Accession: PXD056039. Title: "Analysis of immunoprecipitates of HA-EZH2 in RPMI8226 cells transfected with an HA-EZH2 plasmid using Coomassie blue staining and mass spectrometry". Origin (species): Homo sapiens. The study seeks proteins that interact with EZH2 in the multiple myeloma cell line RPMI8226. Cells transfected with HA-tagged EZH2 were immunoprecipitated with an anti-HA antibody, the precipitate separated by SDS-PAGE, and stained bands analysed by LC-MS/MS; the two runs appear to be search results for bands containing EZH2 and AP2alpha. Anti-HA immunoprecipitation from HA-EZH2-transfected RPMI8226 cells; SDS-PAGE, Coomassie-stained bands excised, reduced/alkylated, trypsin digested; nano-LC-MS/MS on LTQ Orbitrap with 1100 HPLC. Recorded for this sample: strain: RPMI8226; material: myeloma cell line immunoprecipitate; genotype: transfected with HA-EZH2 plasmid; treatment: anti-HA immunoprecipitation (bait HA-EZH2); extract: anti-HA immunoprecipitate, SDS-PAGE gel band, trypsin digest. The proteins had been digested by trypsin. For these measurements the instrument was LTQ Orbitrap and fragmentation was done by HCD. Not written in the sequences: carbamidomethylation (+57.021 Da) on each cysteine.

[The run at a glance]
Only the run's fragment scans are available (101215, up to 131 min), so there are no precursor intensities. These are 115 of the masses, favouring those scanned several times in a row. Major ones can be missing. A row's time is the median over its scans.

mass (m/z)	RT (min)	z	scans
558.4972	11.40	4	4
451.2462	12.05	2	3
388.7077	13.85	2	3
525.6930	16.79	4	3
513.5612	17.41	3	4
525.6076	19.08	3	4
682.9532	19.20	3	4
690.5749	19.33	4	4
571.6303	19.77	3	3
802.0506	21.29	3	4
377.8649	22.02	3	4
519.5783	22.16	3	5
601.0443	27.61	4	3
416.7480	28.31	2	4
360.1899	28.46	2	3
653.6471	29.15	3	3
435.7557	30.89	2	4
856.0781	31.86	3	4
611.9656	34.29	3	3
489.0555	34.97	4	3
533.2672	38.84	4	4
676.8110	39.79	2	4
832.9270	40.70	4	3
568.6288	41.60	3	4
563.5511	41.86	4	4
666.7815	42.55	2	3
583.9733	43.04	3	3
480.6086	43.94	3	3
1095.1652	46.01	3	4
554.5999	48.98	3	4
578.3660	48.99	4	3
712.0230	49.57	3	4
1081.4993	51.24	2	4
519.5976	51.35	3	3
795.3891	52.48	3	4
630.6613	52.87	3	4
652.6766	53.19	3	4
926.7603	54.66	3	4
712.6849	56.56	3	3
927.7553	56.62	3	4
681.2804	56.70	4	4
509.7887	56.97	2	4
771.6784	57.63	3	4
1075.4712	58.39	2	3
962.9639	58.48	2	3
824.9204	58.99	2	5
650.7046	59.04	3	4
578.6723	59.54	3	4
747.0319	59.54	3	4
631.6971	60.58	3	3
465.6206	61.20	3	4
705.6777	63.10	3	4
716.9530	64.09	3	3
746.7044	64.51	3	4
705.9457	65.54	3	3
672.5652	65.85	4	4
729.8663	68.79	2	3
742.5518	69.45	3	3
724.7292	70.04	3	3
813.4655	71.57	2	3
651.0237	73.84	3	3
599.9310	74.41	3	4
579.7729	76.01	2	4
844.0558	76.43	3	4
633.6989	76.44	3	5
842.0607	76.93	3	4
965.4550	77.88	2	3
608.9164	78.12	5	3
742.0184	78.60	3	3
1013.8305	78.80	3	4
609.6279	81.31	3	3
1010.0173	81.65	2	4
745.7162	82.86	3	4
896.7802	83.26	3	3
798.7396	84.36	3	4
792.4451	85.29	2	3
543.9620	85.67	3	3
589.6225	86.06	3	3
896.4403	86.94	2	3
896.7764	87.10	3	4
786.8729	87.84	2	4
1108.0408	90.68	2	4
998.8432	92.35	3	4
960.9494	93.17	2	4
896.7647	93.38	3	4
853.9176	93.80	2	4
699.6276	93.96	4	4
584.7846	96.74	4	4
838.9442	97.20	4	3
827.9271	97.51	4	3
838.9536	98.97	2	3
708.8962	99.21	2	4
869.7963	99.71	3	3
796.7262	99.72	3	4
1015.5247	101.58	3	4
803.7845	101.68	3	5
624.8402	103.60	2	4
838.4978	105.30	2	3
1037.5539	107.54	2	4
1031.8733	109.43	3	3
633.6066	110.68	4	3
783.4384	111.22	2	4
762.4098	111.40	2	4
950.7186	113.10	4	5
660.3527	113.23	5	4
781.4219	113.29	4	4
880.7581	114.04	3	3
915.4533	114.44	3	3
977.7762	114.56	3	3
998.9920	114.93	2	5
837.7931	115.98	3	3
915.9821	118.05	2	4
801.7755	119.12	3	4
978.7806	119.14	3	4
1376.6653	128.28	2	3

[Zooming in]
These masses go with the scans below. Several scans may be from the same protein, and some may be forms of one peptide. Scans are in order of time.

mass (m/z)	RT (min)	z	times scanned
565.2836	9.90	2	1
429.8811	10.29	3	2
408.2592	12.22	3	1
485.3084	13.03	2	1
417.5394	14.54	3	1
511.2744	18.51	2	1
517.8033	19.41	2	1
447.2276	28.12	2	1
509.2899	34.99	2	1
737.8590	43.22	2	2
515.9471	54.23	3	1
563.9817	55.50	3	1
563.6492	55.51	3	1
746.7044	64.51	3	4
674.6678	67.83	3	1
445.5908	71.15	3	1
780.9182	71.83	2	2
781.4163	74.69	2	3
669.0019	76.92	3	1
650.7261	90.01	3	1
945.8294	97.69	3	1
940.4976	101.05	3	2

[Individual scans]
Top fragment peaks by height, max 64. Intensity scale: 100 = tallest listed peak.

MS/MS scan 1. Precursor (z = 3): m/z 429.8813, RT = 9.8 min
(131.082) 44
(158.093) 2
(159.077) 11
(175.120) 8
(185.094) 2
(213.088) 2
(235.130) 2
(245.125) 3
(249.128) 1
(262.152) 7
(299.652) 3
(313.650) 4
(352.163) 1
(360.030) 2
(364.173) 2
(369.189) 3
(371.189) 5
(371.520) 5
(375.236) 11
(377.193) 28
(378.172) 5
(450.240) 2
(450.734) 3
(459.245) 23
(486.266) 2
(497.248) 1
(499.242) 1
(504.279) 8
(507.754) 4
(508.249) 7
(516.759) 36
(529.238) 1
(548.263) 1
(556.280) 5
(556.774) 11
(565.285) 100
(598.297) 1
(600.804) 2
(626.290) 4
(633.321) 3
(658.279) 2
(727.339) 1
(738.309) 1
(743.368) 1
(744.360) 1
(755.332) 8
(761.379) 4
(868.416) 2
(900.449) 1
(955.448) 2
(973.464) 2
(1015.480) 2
Matched peaks: 131.082 = a_2; 158.093 = y_1-NH3; 159.077 = b_2; 175.120 = y_1; 185.094 = PD-CO internal; 213.088 = PD internal; 245.125 = y_2-NH3; 262.152 = y_2; 369.189 = PDR internal; 375.236 = y_3; 377.193 = y_9(3+); 450.240 = y_7-H2O(2+); 450.734 = y_7-NH3(2+); 459.245 = y_7(2+); 486.266 = y_4-H2O; 497.248 = PDRQ internal; 504.279 = y_4; 507.754 = y_8-H2O(2+); 508.249 = y_8-NH3(2+); 516.759 = y_8(2+); 529.238 = DRQE internal; 548.263 = b_10-H2O(2+); 556.280 = y_9-H2O(2+); 556.774 = y_9-NH3(2+); 565.285 = y_9(2+); 600.804 = y_10(2+); 626.290 = PDRQE internal; 633.321 = y_5; 743.368 = y_6-H2O; 744.360 = y_6-NH3; 755.332 = PDRQEE internal; 761.379 = y_6; 900.449 = y_7-NH3; 1015.480 = y_8-NH3
Best candidate: SAPDRQEEISR
Assignment confidence: almost certain

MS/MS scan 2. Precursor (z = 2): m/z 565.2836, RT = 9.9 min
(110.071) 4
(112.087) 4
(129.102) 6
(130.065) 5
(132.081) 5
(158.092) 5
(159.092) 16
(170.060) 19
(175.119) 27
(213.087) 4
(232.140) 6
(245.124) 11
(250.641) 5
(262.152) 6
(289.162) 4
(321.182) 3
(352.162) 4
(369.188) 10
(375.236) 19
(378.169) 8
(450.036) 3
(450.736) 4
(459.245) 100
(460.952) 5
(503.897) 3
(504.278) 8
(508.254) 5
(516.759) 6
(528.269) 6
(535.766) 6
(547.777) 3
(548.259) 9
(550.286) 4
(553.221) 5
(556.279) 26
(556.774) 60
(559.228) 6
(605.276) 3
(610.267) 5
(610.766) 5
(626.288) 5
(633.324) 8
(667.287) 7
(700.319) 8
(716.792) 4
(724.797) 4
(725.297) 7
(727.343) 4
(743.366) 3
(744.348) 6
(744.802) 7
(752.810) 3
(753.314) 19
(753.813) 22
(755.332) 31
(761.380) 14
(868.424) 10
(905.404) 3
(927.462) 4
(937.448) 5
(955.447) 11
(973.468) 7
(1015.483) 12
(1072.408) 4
Compared with scan 1, the neutral mass is about 158.07 Da lighter. The peaks in common include scan 1's y_1, y_2, y_3, y_4, y_5, y_6, y_7(2+) and y_8(2+).
Matched peaks: 112.087 = imm R-NH3; 158.092 = y_1-NH3; 175.119 = y_1; 213.087 = b_2; 245.124 = y_2-NH3; 262.152 = y_2; 352.162 = b_3-NH3; 369.188 = b_3; 375.236 = y_3; 378.169 = b_6(2+); 450.736 = y_7-NH3(2+); 459.245 = y_7(2+); 504.278 = y_4; 516.759 = y_8(2+); 556.279 = parent-H2O(2+); 556.774 = parent-NH3(2+); 626.288 = b_5; 633.324 = y_5; 743.366 = y_6-H2O; 744.348 = y_6-NH3; 755.332 = b_6; 761.380 = y_6; 868.424 = b_7; 937.448 = b_8-H2O; 955.447 = b_8; 1015.483 = y_8-NH3
Best candidate: PDRQEEISR
Assignment confidence: almost certain

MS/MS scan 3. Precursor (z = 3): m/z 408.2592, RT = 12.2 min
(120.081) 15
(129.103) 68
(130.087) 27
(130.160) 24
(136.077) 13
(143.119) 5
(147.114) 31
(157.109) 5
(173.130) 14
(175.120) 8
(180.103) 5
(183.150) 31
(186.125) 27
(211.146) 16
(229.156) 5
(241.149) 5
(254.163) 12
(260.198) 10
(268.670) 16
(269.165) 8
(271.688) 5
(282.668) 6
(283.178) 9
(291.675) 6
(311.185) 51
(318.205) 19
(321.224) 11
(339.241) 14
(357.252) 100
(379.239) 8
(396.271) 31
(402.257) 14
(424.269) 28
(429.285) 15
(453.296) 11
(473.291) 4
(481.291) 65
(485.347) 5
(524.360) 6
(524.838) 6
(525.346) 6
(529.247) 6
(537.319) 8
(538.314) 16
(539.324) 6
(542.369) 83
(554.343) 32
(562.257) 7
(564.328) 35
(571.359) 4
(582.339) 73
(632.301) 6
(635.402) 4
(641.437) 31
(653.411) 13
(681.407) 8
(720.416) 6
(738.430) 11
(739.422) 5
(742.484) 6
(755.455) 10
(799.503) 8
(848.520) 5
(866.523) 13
Matched peaks: 129.103 = y_1-H2O; 130.087 = y_1-NH3; 147.114 = y_1; 183.150 = PI-CO internal; 186.125 = GK internal; 211.146 = PI internal; 241.149 = b_5(2+); 254.163 = b_2; 260.198 = y_2; 271.688 = y_5(2+); 282.668 = b_6-H2O(2+); 283.178 = GKP internal; 291.675 = b_6(2+); 311.185 = b_3; 321.224 = y_6(2+); 339.241 = y_3-H2O; 357.252 = y_3; 396.271 = a_4; 402.257 = parent-H2O(3+); 424.269 = b_4; 453.296 = a_5; 473.291 = b_10-H2O(2+); 481.291 = b_5; 485.347 = y_4; 525.346 = y_5-NH3; 542.369 = y_5; 554.343 = a_6; 564.328 = b_6-H2O; 582.339 = b_6; 641.437 = y_6; 653.411 = a_7; 681.407 = b_7; 720.416 = b_8-H2O; 738.430 = b_8; 742.484 = y_7; 799.503 = y_8; 848.520 = b_9-H2O; 866.523 = b_9
Best candidate: RPGIGTVGKPIK
Assignment confidence: almost certain

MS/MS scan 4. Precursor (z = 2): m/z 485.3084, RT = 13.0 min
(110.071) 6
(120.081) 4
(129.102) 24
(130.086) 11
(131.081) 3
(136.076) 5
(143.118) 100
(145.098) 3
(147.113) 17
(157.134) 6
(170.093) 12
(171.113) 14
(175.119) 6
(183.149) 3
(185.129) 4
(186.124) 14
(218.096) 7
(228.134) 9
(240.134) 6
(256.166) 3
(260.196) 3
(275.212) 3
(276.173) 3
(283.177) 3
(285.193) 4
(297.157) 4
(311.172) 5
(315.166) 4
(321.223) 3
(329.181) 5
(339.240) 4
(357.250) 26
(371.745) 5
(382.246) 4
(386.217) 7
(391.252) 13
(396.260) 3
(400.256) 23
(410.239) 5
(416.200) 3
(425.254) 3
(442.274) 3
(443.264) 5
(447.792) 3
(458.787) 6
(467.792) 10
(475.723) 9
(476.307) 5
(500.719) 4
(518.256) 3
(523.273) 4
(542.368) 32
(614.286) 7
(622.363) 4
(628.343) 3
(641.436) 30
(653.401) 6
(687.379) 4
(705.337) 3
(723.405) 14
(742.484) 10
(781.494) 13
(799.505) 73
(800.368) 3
Against scan 3, this peptide measures about 253.15 Da lighter. Recurring here: scan 3's y_1, y_2, y_3, y_5, y_6, y_6(2+), y_7 and y_8. Moved by the same mass: that scan's b_4 to 171.113 (b_2 here), b_5 to 228.134 (b_3 here), b_6 to 329.181 (b_4 here).
Matched peaks: 129.102 = y_1-H2O; 130.086 = y_1-NH3; 143.118 = a_2; 147.113 = y_1; 171.113 = b_2; 186.124 = GK internal; 228.134 = b_3; 260.196 = y_2; 283.177 = GKP internal; 285.193 = VGK internal; 311.172 = b_4-H2O; 315.166 = GTVG internal; 321.223 = y_6(2+); 329.181 = b_4; 339.240 = y_3-H2O; 357.250 = y_3; 371.745 = y_7(2+); 382.246 = VGKP internal; 391.252 = y_8-H2O(2+); 396.260 = GKPI internal; 400.256 = y_8(2+); 410.239 = b_5-H2O; 447.792 = y_9-H2O(2+); 476.307 = parent-H2O(2+); 542.368 = y_5; 641.436 = y_6; 742.484 = y_7; 781.494 = y_8-H2O; 799.505 = y_8
Best candidate: GIGTVGKPIK
Assignment confidence: almost certain

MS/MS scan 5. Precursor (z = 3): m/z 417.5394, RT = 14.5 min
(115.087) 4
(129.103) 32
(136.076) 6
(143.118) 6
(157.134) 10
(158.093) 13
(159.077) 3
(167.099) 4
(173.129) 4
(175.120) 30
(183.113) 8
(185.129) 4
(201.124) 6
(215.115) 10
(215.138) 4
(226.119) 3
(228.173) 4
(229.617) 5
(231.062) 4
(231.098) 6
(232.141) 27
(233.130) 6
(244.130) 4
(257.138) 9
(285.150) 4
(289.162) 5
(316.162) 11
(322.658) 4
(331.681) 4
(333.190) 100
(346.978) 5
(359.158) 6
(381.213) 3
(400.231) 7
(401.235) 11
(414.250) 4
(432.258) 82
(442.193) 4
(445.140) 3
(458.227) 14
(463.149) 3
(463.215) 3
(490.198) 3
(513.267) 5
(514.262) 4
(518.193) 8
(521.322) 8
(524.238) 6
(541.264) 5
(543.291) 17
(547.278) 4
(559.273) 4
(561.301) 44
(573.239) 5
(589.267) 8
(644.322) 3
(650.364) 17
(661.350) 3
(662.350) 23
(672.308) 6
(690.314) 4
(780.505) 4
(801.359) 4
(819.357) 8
Matched peaks: 158.093 = y_1-NH3; 159.077 = TG internal; 167.099 = y_3(2+); 173.129 = VT-CO internal; 175.120 = y_1; 183.113 = VT-H2O internal; 201.124 = VT internal; 215.115 = y_2-NH3; 228.173 = b_2; 229.617 = b_4(2+); 231.062 = DD internal; 231.098 = TE internal; 232.141 = y_2; 244.130 = KD internal; 316.162 = y_3-NH3; 331.681 = y_6(2+); 333.190 = y_3; 359.158 = KDD internal; 414.250 = y_4-H2O; 432.258 = y_4; 458.227 = b_4; 463.149 = DDMT internal; 490.198 = KDDM internal; 543.291 = y_5-H2O; 561.301 = y_5; 589.267 = b_5; 662.350 = y_6; 672.308 = b_6-H2O; 690.314 = b_6; 819.357 = b_7
Best candidate: VKDDMTEVTGR
Assignment confidence: almost certain

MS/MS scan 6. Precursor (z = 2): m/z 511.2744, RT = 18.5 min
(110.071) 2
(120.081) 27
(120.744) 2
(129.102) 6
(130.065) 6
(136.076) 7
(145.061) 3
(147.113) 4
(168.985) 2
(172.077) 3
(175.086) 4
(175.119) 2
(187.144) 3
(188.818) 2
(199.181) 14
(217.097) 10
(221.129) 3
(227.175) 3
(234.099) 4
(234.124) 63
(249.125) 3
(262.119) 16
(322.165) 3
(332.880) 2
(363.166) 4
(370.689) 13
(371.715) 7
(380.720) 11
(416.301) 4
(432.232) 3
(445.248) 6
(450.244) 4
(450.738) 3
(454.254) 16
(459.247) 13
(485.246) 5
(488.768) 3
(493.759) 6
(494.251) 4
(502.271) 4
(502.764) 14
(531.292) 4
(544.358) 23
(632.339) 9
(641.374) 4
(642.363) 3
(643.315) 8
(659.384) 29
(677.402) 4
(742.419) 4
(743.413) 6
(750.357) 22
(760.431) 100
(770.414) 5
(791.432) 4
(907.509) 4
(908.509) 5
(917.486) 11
Matched peaks: 120.081 = imm F; 129.102 = y_1-H2O; 147.113 = y_1; 221.129 = FT-CO internal; 234.124 = a_2; 249.125 = FT internal; 262.119 = b_2; 363.166 = b_3; 371.715 = y_6-H2O(2+); 380.720 = y_6(2+); 416.301 = y_3; 445.248 = y_7-H2O(2+); 454.254 = y_7(2+); 502.271 = parent-H2O(2+); 502.764 = parent-NH3(2+); 544.358 = y_4; 641.374 = y_5-H2O; 642.363 = y_5-NH3; 659.384 = y_5; 742.419 = y_6-H2O; 743.413 = y_6-NH3; 760.431 = y_6; 907.509 = y_7; 908.509 = y_7 13C
Best candidate: NFTDQLRK
Assignment confidence: almost certain

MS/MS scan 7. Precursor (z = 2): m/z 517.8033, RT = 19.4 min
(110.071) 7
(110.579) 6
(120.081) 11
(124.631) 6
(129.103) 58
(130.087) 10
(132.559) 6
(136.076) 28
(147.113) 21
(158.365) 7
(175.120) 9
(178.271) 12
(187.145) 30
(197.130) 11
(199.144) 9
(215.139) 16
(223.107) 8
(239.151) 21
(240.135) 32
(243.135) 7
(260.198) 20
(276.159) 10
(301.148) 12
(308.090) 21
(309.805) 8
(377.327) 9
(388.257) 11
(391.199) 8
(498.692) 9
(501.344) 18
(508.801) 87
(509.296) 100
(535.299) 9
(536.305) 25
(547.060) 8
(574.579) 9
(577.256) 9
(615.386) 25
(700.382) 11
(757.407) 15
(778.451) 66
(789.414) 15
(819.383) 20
Matched peaks: 129.103 = y_1-H2O; 130.087 = y_1-NH3; 136.076 = imm Y; 147.113 = y_1; 239.151 = b_2-H2O; 240.135 = b_2-NH3; 260.198 = y_2; 388.257 = y_3; 391.199 = YNL internal; 501.344 = y_4; 508.801 = parent-H2O(2+); 509.296 = parent-NH3(2+); 615.386 = y_5; 757.407 = b_6-H2O; 778.451 = y_6
Best candidate: QKYNLQLK
Assignment confidence: almost certain

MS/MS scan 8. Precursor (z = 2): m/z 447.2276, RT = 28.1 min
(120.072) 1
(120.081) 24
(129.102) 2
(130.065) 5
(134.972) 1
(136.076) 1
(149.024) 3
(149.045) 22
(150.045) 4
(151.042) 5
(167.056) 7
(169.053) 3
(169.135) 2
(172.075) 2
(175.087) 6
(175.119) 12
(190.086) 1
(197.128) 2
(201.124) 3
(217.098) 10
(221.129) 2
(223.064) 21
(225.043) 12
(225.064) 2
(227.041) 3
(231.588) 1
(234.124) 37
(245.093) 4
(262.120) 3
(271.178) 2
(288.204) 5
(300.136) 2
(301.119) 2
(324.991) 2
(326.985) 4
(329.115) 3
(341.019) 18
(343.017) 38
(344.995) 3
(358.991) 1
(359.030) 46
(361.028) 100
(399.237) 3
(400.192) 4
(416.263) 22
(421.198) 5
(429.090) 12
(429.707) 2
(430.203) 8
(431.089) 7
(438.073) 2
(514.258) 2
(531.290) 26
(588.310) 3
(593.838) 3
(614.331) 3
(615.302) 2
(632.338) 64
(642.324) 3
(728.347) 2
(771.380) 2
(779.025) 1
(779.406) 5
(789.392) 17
Relative to scan 6, the neutral mass is about 128.09 Da lighter. Shared peaks include scan 6's b_2. Shifted by that mass: that scan's y_3 to 288.204 (y_2 here), y_4 to 416.263 (y_3 here), y_5 to 531.290 (y_4 here), y_6 to 632.338 (y_5 here), y_7 to 779.406 (y_6 here).
Matched peaks: 120.081 = imm F; 175.119 = y_1; 234.124 = a_2; 245.093 = b_2-NH3; 262.120 = b_2; 271.178 = y_2-NH3; 288.204 = y_2; 399.237 = y_3-NH3; 416.263 = y_3; 514.258 = y_4-NH3; 531.290 = y_4; 614.331 = y_5-H2O; 632.338 = y_5; 779.406 = y_6
Best candidate: NFTDQLR
Assignment confidence: almost certain

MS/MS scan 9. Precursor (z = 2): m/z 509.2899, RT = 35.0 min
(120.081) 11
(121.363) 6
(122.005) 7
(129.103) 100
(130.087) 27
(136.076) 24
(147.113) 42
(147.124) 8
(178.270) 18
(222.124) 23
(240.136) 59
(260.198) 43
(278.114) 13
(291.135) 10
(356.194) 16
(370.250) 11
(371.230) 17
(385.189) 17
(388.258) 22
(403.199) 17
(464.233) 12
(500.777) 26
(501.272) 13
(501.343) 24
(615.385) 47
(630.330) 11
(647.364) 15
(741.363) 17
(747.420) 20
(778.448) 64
Relative to scan 7, this peptide measures about 17.03 Da lighter. The peaks in common include scan 7's y_1, y_2, y_3, y_4, y_5 and y_6.
Matched peaks: 129.103 = y_1-H2O; 130.087 = y_1-NH3; 136.076 = imm Y; 147.113 = y_1; 222.124 = b_2-H2O; 240.136 = b_2; 260.198 = y_2; 278.114 = YN internal; 356.194 = NLQ internal; 370.250 = y_3-H2O; 371.230 = y_3-NH3; 385.189 = b_3-H2O; 388.258 = y_3; 403.199 = b_3; 500.777 = parent-NH3(2+); 501.343 = y_4; 615.385 = y_5; 630.330 = b_5; 741.363 = b_6-NH3; 778.448 = y_6
Best candidate: [Gln->pyro-Glu]-QKYNLQLK
Assignment confidence: almost certain

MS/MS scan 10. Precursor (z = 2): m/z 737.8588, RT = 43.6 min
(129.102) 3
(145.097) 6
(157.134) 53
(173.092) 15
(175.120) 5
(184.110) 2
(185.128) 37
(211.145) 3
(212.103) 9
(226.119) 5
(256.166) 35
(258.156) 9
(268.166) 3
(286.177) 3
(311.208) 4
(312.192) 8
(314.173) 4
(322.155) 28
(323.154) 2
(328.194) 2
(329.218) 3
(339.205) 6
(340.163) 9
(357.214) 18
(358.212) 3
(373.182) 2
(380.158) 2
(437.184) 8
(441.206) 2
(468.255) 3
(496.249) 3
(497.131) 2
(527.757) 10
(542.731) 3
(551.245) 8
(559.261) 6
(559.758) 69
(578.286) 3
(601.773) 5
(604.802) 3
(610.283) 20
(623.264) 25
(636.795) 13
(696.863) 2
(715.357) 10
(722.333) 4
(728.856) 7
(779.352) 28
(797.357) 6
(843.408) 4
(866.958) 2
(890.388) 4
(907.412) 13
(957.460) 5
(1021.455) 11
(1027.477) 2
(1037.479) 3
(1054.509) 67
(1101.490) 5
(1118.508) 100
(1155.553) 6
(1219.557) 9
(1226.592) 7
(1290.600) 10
Matched peaks: 145.097 = AT-CO internal; 157.134 = a_2; 173.092 = AT internal; 175.120 = y_1; 184.110 = PN-CO internal; 185.128 = b_2; 212.103 = PN internal; 256.166 = b_3; 258.156 = y_2-CH4SO; 268.166 = IAT-H2O internal; 286.177 = IAT internal; 322.155 = y_2; 329.218 = a_4; 339.205 = b_4-H2O; 340.163 = PNQ internal; 357.214 = b_4; 373.182 = y_3-CH4SO; 437.184 = y_3; 496.249 = PNQGV internal; 527.757 = y_9-CH4SO(2+); 551.245 = y_9-NH3(2+); 559.261 = y_4-CH4SO; 559.758 = y_9(2+); 578.286 = y_10-CH4SO(2+); 601.773 = y_10-NH3(2+); 610.283 = y_10(2+); 623.264 = y_4; 636.795 = y_11-H2O(2+); 715.357 = y_6-CH4SO; 722.333 = y_5; 728.856 = parent-H2O(2+); 779.352 = y_6; 843.408 = y_7-CH4SO; 890.388 = y_7-NH3; 907.412 = y_7; 957.460 = y_8-CH4SO; 1021.455 = y_8; 1054.509 = y_9-CH4SO; 1101.490 = y_9-NH3; 1118.508 = y_9; 1155.553 = y_10-CH4SO; 1219.557 = y_10; 1226.592 = y_11-CH4SO; 1290.600 = y_11
Best candidate: AIATPNQGVWDM[Oxidation]R
Assignment confidence: almost certain

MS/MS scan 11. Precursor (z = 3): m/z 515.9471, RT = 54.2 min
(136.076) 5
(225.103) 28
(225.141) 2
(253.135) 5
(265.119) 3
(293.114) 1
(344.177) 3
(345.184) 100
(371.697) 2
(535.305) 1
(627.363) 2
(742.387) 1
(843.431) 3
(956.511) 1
Matched peaks: -
Best candidate: unidentified

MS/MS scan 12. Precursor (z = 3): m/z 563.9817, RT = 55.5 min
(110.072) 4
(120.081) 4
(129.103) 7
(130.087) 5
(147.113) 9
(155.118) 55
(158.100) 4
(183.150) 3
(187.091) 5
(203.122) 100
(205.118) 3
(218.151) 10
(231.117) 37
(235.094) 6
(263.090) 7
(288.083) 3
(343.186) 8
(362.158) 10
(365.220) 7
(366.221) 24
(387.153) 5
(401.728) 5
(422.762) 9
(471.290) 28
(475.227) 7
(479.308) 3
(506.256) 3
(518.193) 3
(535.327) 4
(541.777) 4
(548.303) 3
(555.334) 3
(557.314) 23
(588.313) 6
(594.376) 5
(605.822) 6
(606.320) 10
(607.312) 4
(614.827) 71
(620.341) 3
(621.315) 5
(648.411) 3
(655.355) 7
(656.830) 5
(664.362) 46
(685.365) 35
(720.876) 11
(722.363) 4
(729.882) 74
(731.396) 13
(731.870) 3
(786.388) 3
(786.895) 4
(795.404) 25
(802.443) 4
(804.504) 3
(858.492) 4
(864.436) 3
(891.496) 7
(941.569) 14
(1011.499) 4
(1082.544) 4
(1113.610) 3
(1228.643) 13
Matched peaks: 343.186 = y_6(2+); 401.728 = b_7-H2O(2+); 475.227 = y_4; 588.313 = y_5; 620.341 = b_5; 685.365 = y_6; 802.443 = b_7-H2O; 891.496 = b_8
Best candidate: KNIYTVTALPIGNER with an M+1 precursor
Assignment confidence: about even

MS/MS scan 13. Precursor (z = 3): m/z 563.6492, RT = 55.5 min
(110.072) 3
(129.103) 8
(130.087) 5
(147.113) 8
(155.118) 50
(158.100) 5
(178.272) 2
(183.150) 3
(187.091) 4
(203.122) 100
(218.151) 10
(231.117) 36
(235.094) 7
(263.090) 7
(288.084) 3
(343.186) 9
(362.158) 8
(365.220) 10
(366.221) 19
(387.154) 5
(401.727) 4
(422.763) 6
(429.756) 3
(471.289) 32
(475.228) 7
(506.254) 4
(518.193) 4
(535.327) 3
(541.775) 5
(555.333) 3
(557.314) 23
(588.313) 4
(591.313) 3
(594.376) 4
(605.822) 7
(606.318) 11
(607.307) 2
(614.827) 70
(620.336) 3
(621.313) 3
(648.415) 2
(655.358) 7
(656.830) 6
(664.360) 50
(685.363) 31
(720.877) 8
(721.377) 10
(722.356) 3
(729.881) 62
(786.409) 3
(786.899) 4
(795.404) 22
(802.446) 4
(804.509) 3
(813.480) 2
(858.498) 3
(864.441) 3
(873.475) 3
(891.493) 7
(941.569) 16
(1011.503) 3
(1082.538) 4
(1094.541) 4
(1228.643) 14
Matched peaks: 343.186 = y_6(2+); 401.727 = b_7-H2O(2+); 475.228 = y_4; 588.313 = y_5; 620.336 = b_5; 685.363 = y_6; 802.446 = b_7-H2O; 873.475 = b_8-H2O; 891.493 = b_8
Best candidate: KNIYTVTALPIGNER
Assignment confidence: highly likely

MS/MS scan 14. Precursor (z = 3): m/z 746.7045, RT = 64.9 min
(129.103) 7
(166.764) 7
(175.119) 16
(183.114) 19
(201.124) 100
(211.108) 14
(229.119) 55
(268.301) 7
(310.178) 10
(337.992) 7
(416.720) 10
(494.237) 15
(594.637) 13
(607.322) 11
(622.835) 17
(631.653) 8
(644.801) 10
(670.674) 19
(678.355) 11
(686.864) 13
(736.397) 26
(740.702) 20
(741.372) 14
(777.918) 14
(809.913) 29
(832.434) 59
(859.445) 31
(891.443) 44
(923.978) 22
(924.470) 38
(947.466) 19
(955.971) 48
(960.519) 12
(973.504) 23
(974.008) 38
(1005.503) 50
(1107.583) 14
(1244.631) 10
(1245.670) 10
Matched peaks: 175.119 = y_1; 201.124 = a_2; 211.108 = b_2-H2O; 229.119 = b_2; 310.178 = b_3-H2O; 416.720 = y_7(2+); 494.237 = y_4; 607.322 = y_5; 622.835 = y_10(2+); 670.674 = y_16(3+); 678.355 = y_11-NH3(2+); 686.864 = y_11(2+); 736.397 = y_12(2+); 740.702 = parent-H2O(3+); 777.918 = y_13-CH4SO(2+); 809.913 = y_13(2+); 832.434 = y_7; 859.445 = y_14-CH4SO(2+); 891.443 = y_14(2+); 947.466 = y_15-NH3(2+); 955.971 = y_15(2+); 960.519 = y_8; 973.504 = y_16-CH4SO(2+); 974.008 = y_16-CH4SO(2+) 13C; 1005.503 = y_16(2+); 1107.583 = y_9
Best candidate: EVVEYM[Oxidation]VQHFKPQIFGDR
Assignment confidence: almost certain

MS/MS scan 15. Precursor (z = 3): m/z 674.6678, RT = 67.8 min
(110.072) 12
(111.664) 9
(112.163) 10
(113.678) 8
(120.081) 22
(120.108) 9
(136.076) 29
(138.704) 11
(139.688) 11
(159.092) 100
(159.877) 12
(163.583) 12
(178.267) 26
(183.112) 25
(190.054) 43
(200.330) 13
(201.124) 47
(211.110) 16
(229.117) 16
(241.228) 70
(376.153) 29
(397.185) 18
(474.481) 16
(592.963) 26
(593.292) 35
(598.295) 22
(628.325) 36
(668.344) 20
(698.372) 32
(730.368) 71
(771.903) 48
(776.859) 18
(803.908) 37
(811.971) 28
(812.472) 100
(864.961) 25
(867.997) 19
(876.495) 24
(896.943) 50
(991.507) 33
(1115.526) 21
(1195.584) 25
Matched peaks: 110.072 = imm H; 120.081 = imm F; 159.092 = imm W; 201.124 = a_2; 211.110 = b_2-H2O; 229.117 = b_2; 397.185 = b_3-H2O; 598.295 = y_14(3+); 628.325 = y_10(2+); 698.372 = y_12-CH4SO(2+); 730.368 = y_12(2+); 771.903 = y_13-CH4SO(2+); 803.908 = y_13(2+); 896.943 = y_14(2+)
Best candidate: EVWFGFHQSVRPAM[Oxidation]WK with an M+1 precursor
Assignment confidence: highly likely

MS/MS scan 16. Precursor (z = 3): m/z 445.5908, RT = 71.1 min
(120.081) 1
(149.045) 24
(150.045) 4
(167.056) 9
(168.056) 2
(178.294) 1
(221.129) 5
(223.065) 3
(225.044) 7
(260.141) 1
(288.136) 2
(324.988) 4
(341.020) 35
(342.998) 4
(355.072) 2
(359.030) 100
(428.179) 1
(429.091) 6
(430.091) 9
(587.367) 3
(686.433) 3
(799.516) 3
Matched peaks: 120.081 = imm F; 221.129 = a_2; 587.367 = y_5; 686.433 = y_6; 799.516 = y_7
Best candidate: TFTWLVGKINR
Assignment confidence: highly likely

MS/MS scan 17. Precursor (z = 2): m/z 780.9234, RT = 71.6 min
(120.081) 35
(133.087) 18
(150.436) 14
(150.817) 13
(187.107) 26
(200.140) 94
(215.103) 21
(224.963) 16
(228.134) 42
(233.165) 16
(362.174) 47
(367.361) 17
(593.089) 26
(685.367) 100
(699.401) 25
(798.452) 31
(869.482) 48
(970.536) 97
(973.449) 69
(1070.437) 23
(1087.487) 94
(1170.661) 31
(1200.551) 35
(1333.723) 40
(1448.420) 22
Matched peaks: 200.140 = a_2; 228.134 = b_2; 685.367 = y_6; 798.452 = y_7; 869.482 = y_8; 970.536 = y_9; 1170.661 = y_11; 1333.723 = y_12
Best candidate: NIYTVTALPIGNER
Assignment confidence: highly likely

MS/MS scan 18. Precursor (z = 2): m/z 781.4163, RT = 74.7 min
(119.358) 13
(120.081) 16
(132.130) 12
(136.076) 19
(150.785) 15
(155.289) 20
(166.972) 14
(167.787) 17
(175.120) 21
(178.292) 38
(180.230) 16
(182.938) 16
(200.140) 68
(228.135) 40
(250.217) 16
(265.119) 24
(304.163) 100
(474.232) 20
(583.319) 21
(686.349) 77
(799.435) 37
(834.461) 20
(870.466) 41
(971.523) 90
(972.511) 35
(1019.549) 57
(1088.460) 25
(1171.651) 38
Relative to scan 17, this peptide measures about 0.99 Da heavier. The peaks in common include scan 17's b_2. Shifted by that mass: scan 17's y_6 to 686.349, y_7 to 799.435, y_8 to 870.466, y_9 to 971.523, y_11 to 1171.651.
Matched peaks: 136.076 = imm Y; 175.120 = y_1; 200.140 = a_2; 228.135 = b_2; 265.119 = YT internal; 304.163 = y_2; 474.232 = b_4-H2O; 686.349 = y_6; 799.435 = y_7; 870.466 = y_8; 971.523 = y_9; 1171.651 = y_11
Best candidate: NIYTVTALPIGN[Deamidated]ER
Assignment confidence: almost certain

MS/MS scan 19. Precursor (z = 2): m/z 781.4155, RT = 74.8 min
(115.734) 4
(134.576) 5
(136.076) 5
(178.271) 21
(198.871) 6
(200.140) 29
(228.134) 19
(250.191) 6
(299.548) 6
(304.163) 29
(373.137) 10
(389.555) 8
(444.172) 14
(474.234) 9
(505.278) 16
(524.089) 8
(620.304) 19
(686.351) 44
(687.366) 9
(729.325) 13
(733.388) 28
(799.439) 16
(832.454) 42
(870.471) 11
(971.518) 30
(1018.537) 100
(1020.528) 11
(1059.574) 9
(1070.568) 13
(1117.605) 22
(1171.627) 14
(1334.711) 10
Same precursor as scan 18 and at about the same time. Shared peaks include that scan's b_2, y_2, y_6, y_7, y_8, y_9 and y_11.
Matched peaks: 136.076 = imm Y; 200.140 = a_2; 228.134 = b_2; 304.163 = y_2; 474.234 = b_4-H2O; 686.351 = y_6; 799.439 = y_7; 870.471 = y_8; 971.518 = y_9; 1070.568 = y_10; 1171.627 = y_11; 1334.711 = y_12
Best candidate: NIYTVTALPIGN[Deamidated]ER
Assignment confidence: almost certain

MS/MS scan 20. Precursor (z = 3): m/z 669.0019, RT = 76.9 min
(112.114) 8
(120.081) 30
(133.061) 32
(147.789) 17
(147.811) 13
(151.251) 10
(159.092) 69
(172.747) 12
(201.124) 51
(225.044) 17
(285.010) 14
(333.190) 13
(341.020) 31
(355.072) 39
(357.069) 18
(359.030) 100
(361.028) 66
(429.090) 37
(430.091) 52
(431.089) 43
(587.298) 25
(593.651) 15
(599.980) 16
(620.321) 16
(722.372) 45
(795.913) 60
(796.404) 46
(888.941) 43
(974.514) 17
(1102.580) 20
Matched peaks: 120.081 = imm F; 159.092 = imm W; 201.124 = a_2; 333.190 = y_2; 620.321 = y_10(2+); 722.372 = y_12(2+); 795.913 = y_13(2+); 888.941 = y_14(2+); 974.514 = y_8; 1102.580 = y_9
Best candidate: EVWFGFHQSVRPAMWK
Assignment confidence: highly likely

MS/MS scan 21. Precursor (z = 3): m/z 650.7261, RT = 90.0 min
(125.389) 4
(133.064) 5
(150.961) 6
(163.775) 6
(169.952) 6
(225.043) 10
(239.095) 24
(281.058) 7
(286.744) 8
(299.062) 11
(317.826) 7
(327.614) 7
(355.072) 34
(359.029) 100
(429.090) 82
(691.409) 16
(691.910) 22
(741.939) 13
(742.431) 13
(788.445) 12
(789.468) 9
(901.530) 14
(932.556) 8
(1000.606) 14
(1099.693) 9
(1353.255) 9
Matched peaks: 691.409 = y_13(2+); 691.910 = y_13(2+) 13C; 741.939 = y_14(2+); 788.445 = y_7; 789.468 = y_15-H2O(2+); 901.530 = y_8; 932.556 = b_9-H2O; 1000.606 = y_9; 1099.693 = y_10
Best candidate: QLLLTPNAVVIVEDAKVK
Assignment confidence: highly likely

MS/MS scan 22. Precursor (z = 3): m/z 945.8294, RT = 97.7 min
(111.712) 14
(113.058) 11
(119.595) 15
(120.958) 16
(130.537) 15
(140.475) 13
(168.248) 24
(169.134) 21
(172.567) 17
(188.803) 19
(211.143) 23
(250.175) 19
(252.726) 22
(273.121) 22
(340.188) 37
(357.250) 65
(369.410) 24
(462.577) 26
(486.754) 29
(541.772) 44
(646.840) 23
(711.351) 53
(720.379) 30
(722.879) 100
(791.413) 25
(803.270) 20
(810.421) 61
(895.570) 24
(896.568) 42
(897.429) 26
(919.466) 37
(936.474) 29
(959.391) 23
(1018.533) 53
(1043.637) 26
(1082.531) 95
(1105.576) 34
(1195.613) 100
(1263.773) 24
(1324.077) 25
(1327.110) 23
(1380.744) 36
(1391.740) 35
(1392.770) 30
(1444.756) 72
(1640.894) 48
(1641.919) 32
Matched peaks: 211.143 = IP internal; 273.121 = SGQ internal; 340.188 = PLE internal; 541.772 = b_10(2+); 646.840 = b_12(2+); 711.351 = b_6; 720.379 = y_6; 722.879 = y_13(2+); 791.413 = y_7; 810.421 = b_7; 919.466 = y_8; 936.474 = b_9-H2O; 1018.533 = y_9; 1082.531 = b_10; 1105.576 = y_10; 1195.613 = b_11; 1391.740 = b_13; 1444.756 = y_13; 1640.894 = y_15
Best candidate: M[Oxidation]LHEALVSGQIPVPLESVQALDVAM[Oxidation]R
Assignment confidence: highly likely

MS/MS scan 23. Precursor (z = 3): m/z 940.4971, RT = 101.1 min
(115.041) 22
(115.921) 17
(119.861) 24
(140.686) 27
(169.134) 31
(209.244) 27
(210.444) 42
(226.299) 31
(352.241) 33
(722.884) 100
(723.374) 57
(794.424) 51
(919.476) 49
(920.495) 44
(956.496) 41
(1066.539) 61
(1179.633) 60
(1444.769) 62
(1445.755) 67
Against scan 22, this peptide measures about 16.00 Da lighter. Shared peaks include scan 22's y_8, y_13 and y_13(2+). Shifted by that mass: scan 22's b_7 to 794.424, b_10 to 1066.539, b_11 to 1179.633.
Matched peaks: 722.884 = y_13(2+); 794.424 = b_7; 919.476 = y_8; 1066.539 = b_10; 1179.633 = b_11; 1444.769 = y_13
Best candidate: MLHEALVSGQIPVPLESVQALDVAM[Oxidation]R
Assignment confidence: about even

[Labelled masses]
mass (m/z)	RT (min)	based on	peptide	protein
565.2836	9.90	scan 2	PDRQEEISR	AGO1 (or a close relative)
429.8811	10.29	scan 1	SAPDRQEEISR	AGO1 (or a close relative)
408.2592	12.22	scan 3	RPGIGTVGKPIK	AGO1
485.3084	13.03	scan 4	GIGTVGKPIK	AGO1
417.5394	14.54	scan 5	VKDDMTEVTGR	AGO1
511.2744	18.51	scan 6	NFTDQLRK	AGO1
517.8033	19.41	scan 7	QKYNLQLK	AGO1
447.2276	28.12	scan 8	NFTDQLR	AGO1
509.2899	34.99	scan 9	[Gln->pyro-Glu]-QKYNLQLK	AGO1
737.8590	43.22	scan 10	AIATPNQGVWDM[Oxidation]R	AGO1
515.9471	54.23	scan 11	no label	-
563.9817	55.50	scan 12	KNIYTVTALPIGNER with an M+1 precursor (uncertain)	AGO1, if the peptide is right
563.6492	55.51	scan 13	KNIYTVTALPIGNER	AGO1
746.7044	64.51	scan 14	EVVEYM[Oxidation]VQHFKPQIFGDR	AGO1
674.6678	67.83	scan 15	EVWFGFHQSVRPAM[Oxidation]WK with an M+1 precursor	AGO1 (or a close relative)
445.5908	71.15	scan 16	TFTWLVGKINR	MYO1C
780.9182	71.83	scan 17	NIYTVTALPIGNER	AGO1
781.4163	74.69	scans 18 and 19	NIYTVTALPIGN[Deamidated]ER	AGO1
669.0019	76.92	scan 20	EVWFGFHQSVRPAMWK	AGO1 (or a close relative)
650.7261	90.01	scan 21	QLLLTPNAVVIVEDAKVK	MYO1C
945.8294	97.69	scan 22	M[Oxidation]LHEALVSGQIPVPLESVQALDVAM[Oxidation]R	AGO1
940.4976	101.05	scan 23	MLHEALVSGQIPVPLESVQALDVAM[Oxidation]R (uncertain)	AGO1, if the peptide is right

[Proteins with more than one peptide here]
- Scans 1, 2, 3, 4, 5, 6, 7, 8, 9, 10, 13, 14, 15, 17, 18, 19, 20 and 22: 14 peptides of Protein argonaute-1 (AGO1, Q9UL18). These scans cover residues 26-37, 71-88, 96-110, 140-165, 195-210, 312-319, 369-379, 399-409, 424-436 and 467-474 of its 857 residues. 3 of the peptides could also come from a close relative. Scans 12 and 23 may belong here too.
- Scans 16 and 21: 2 peptides of Unconventional myosin-Ic (MYO1C, O00159). These scans cover residues 389-399 and 939-956 of its 1063 residues.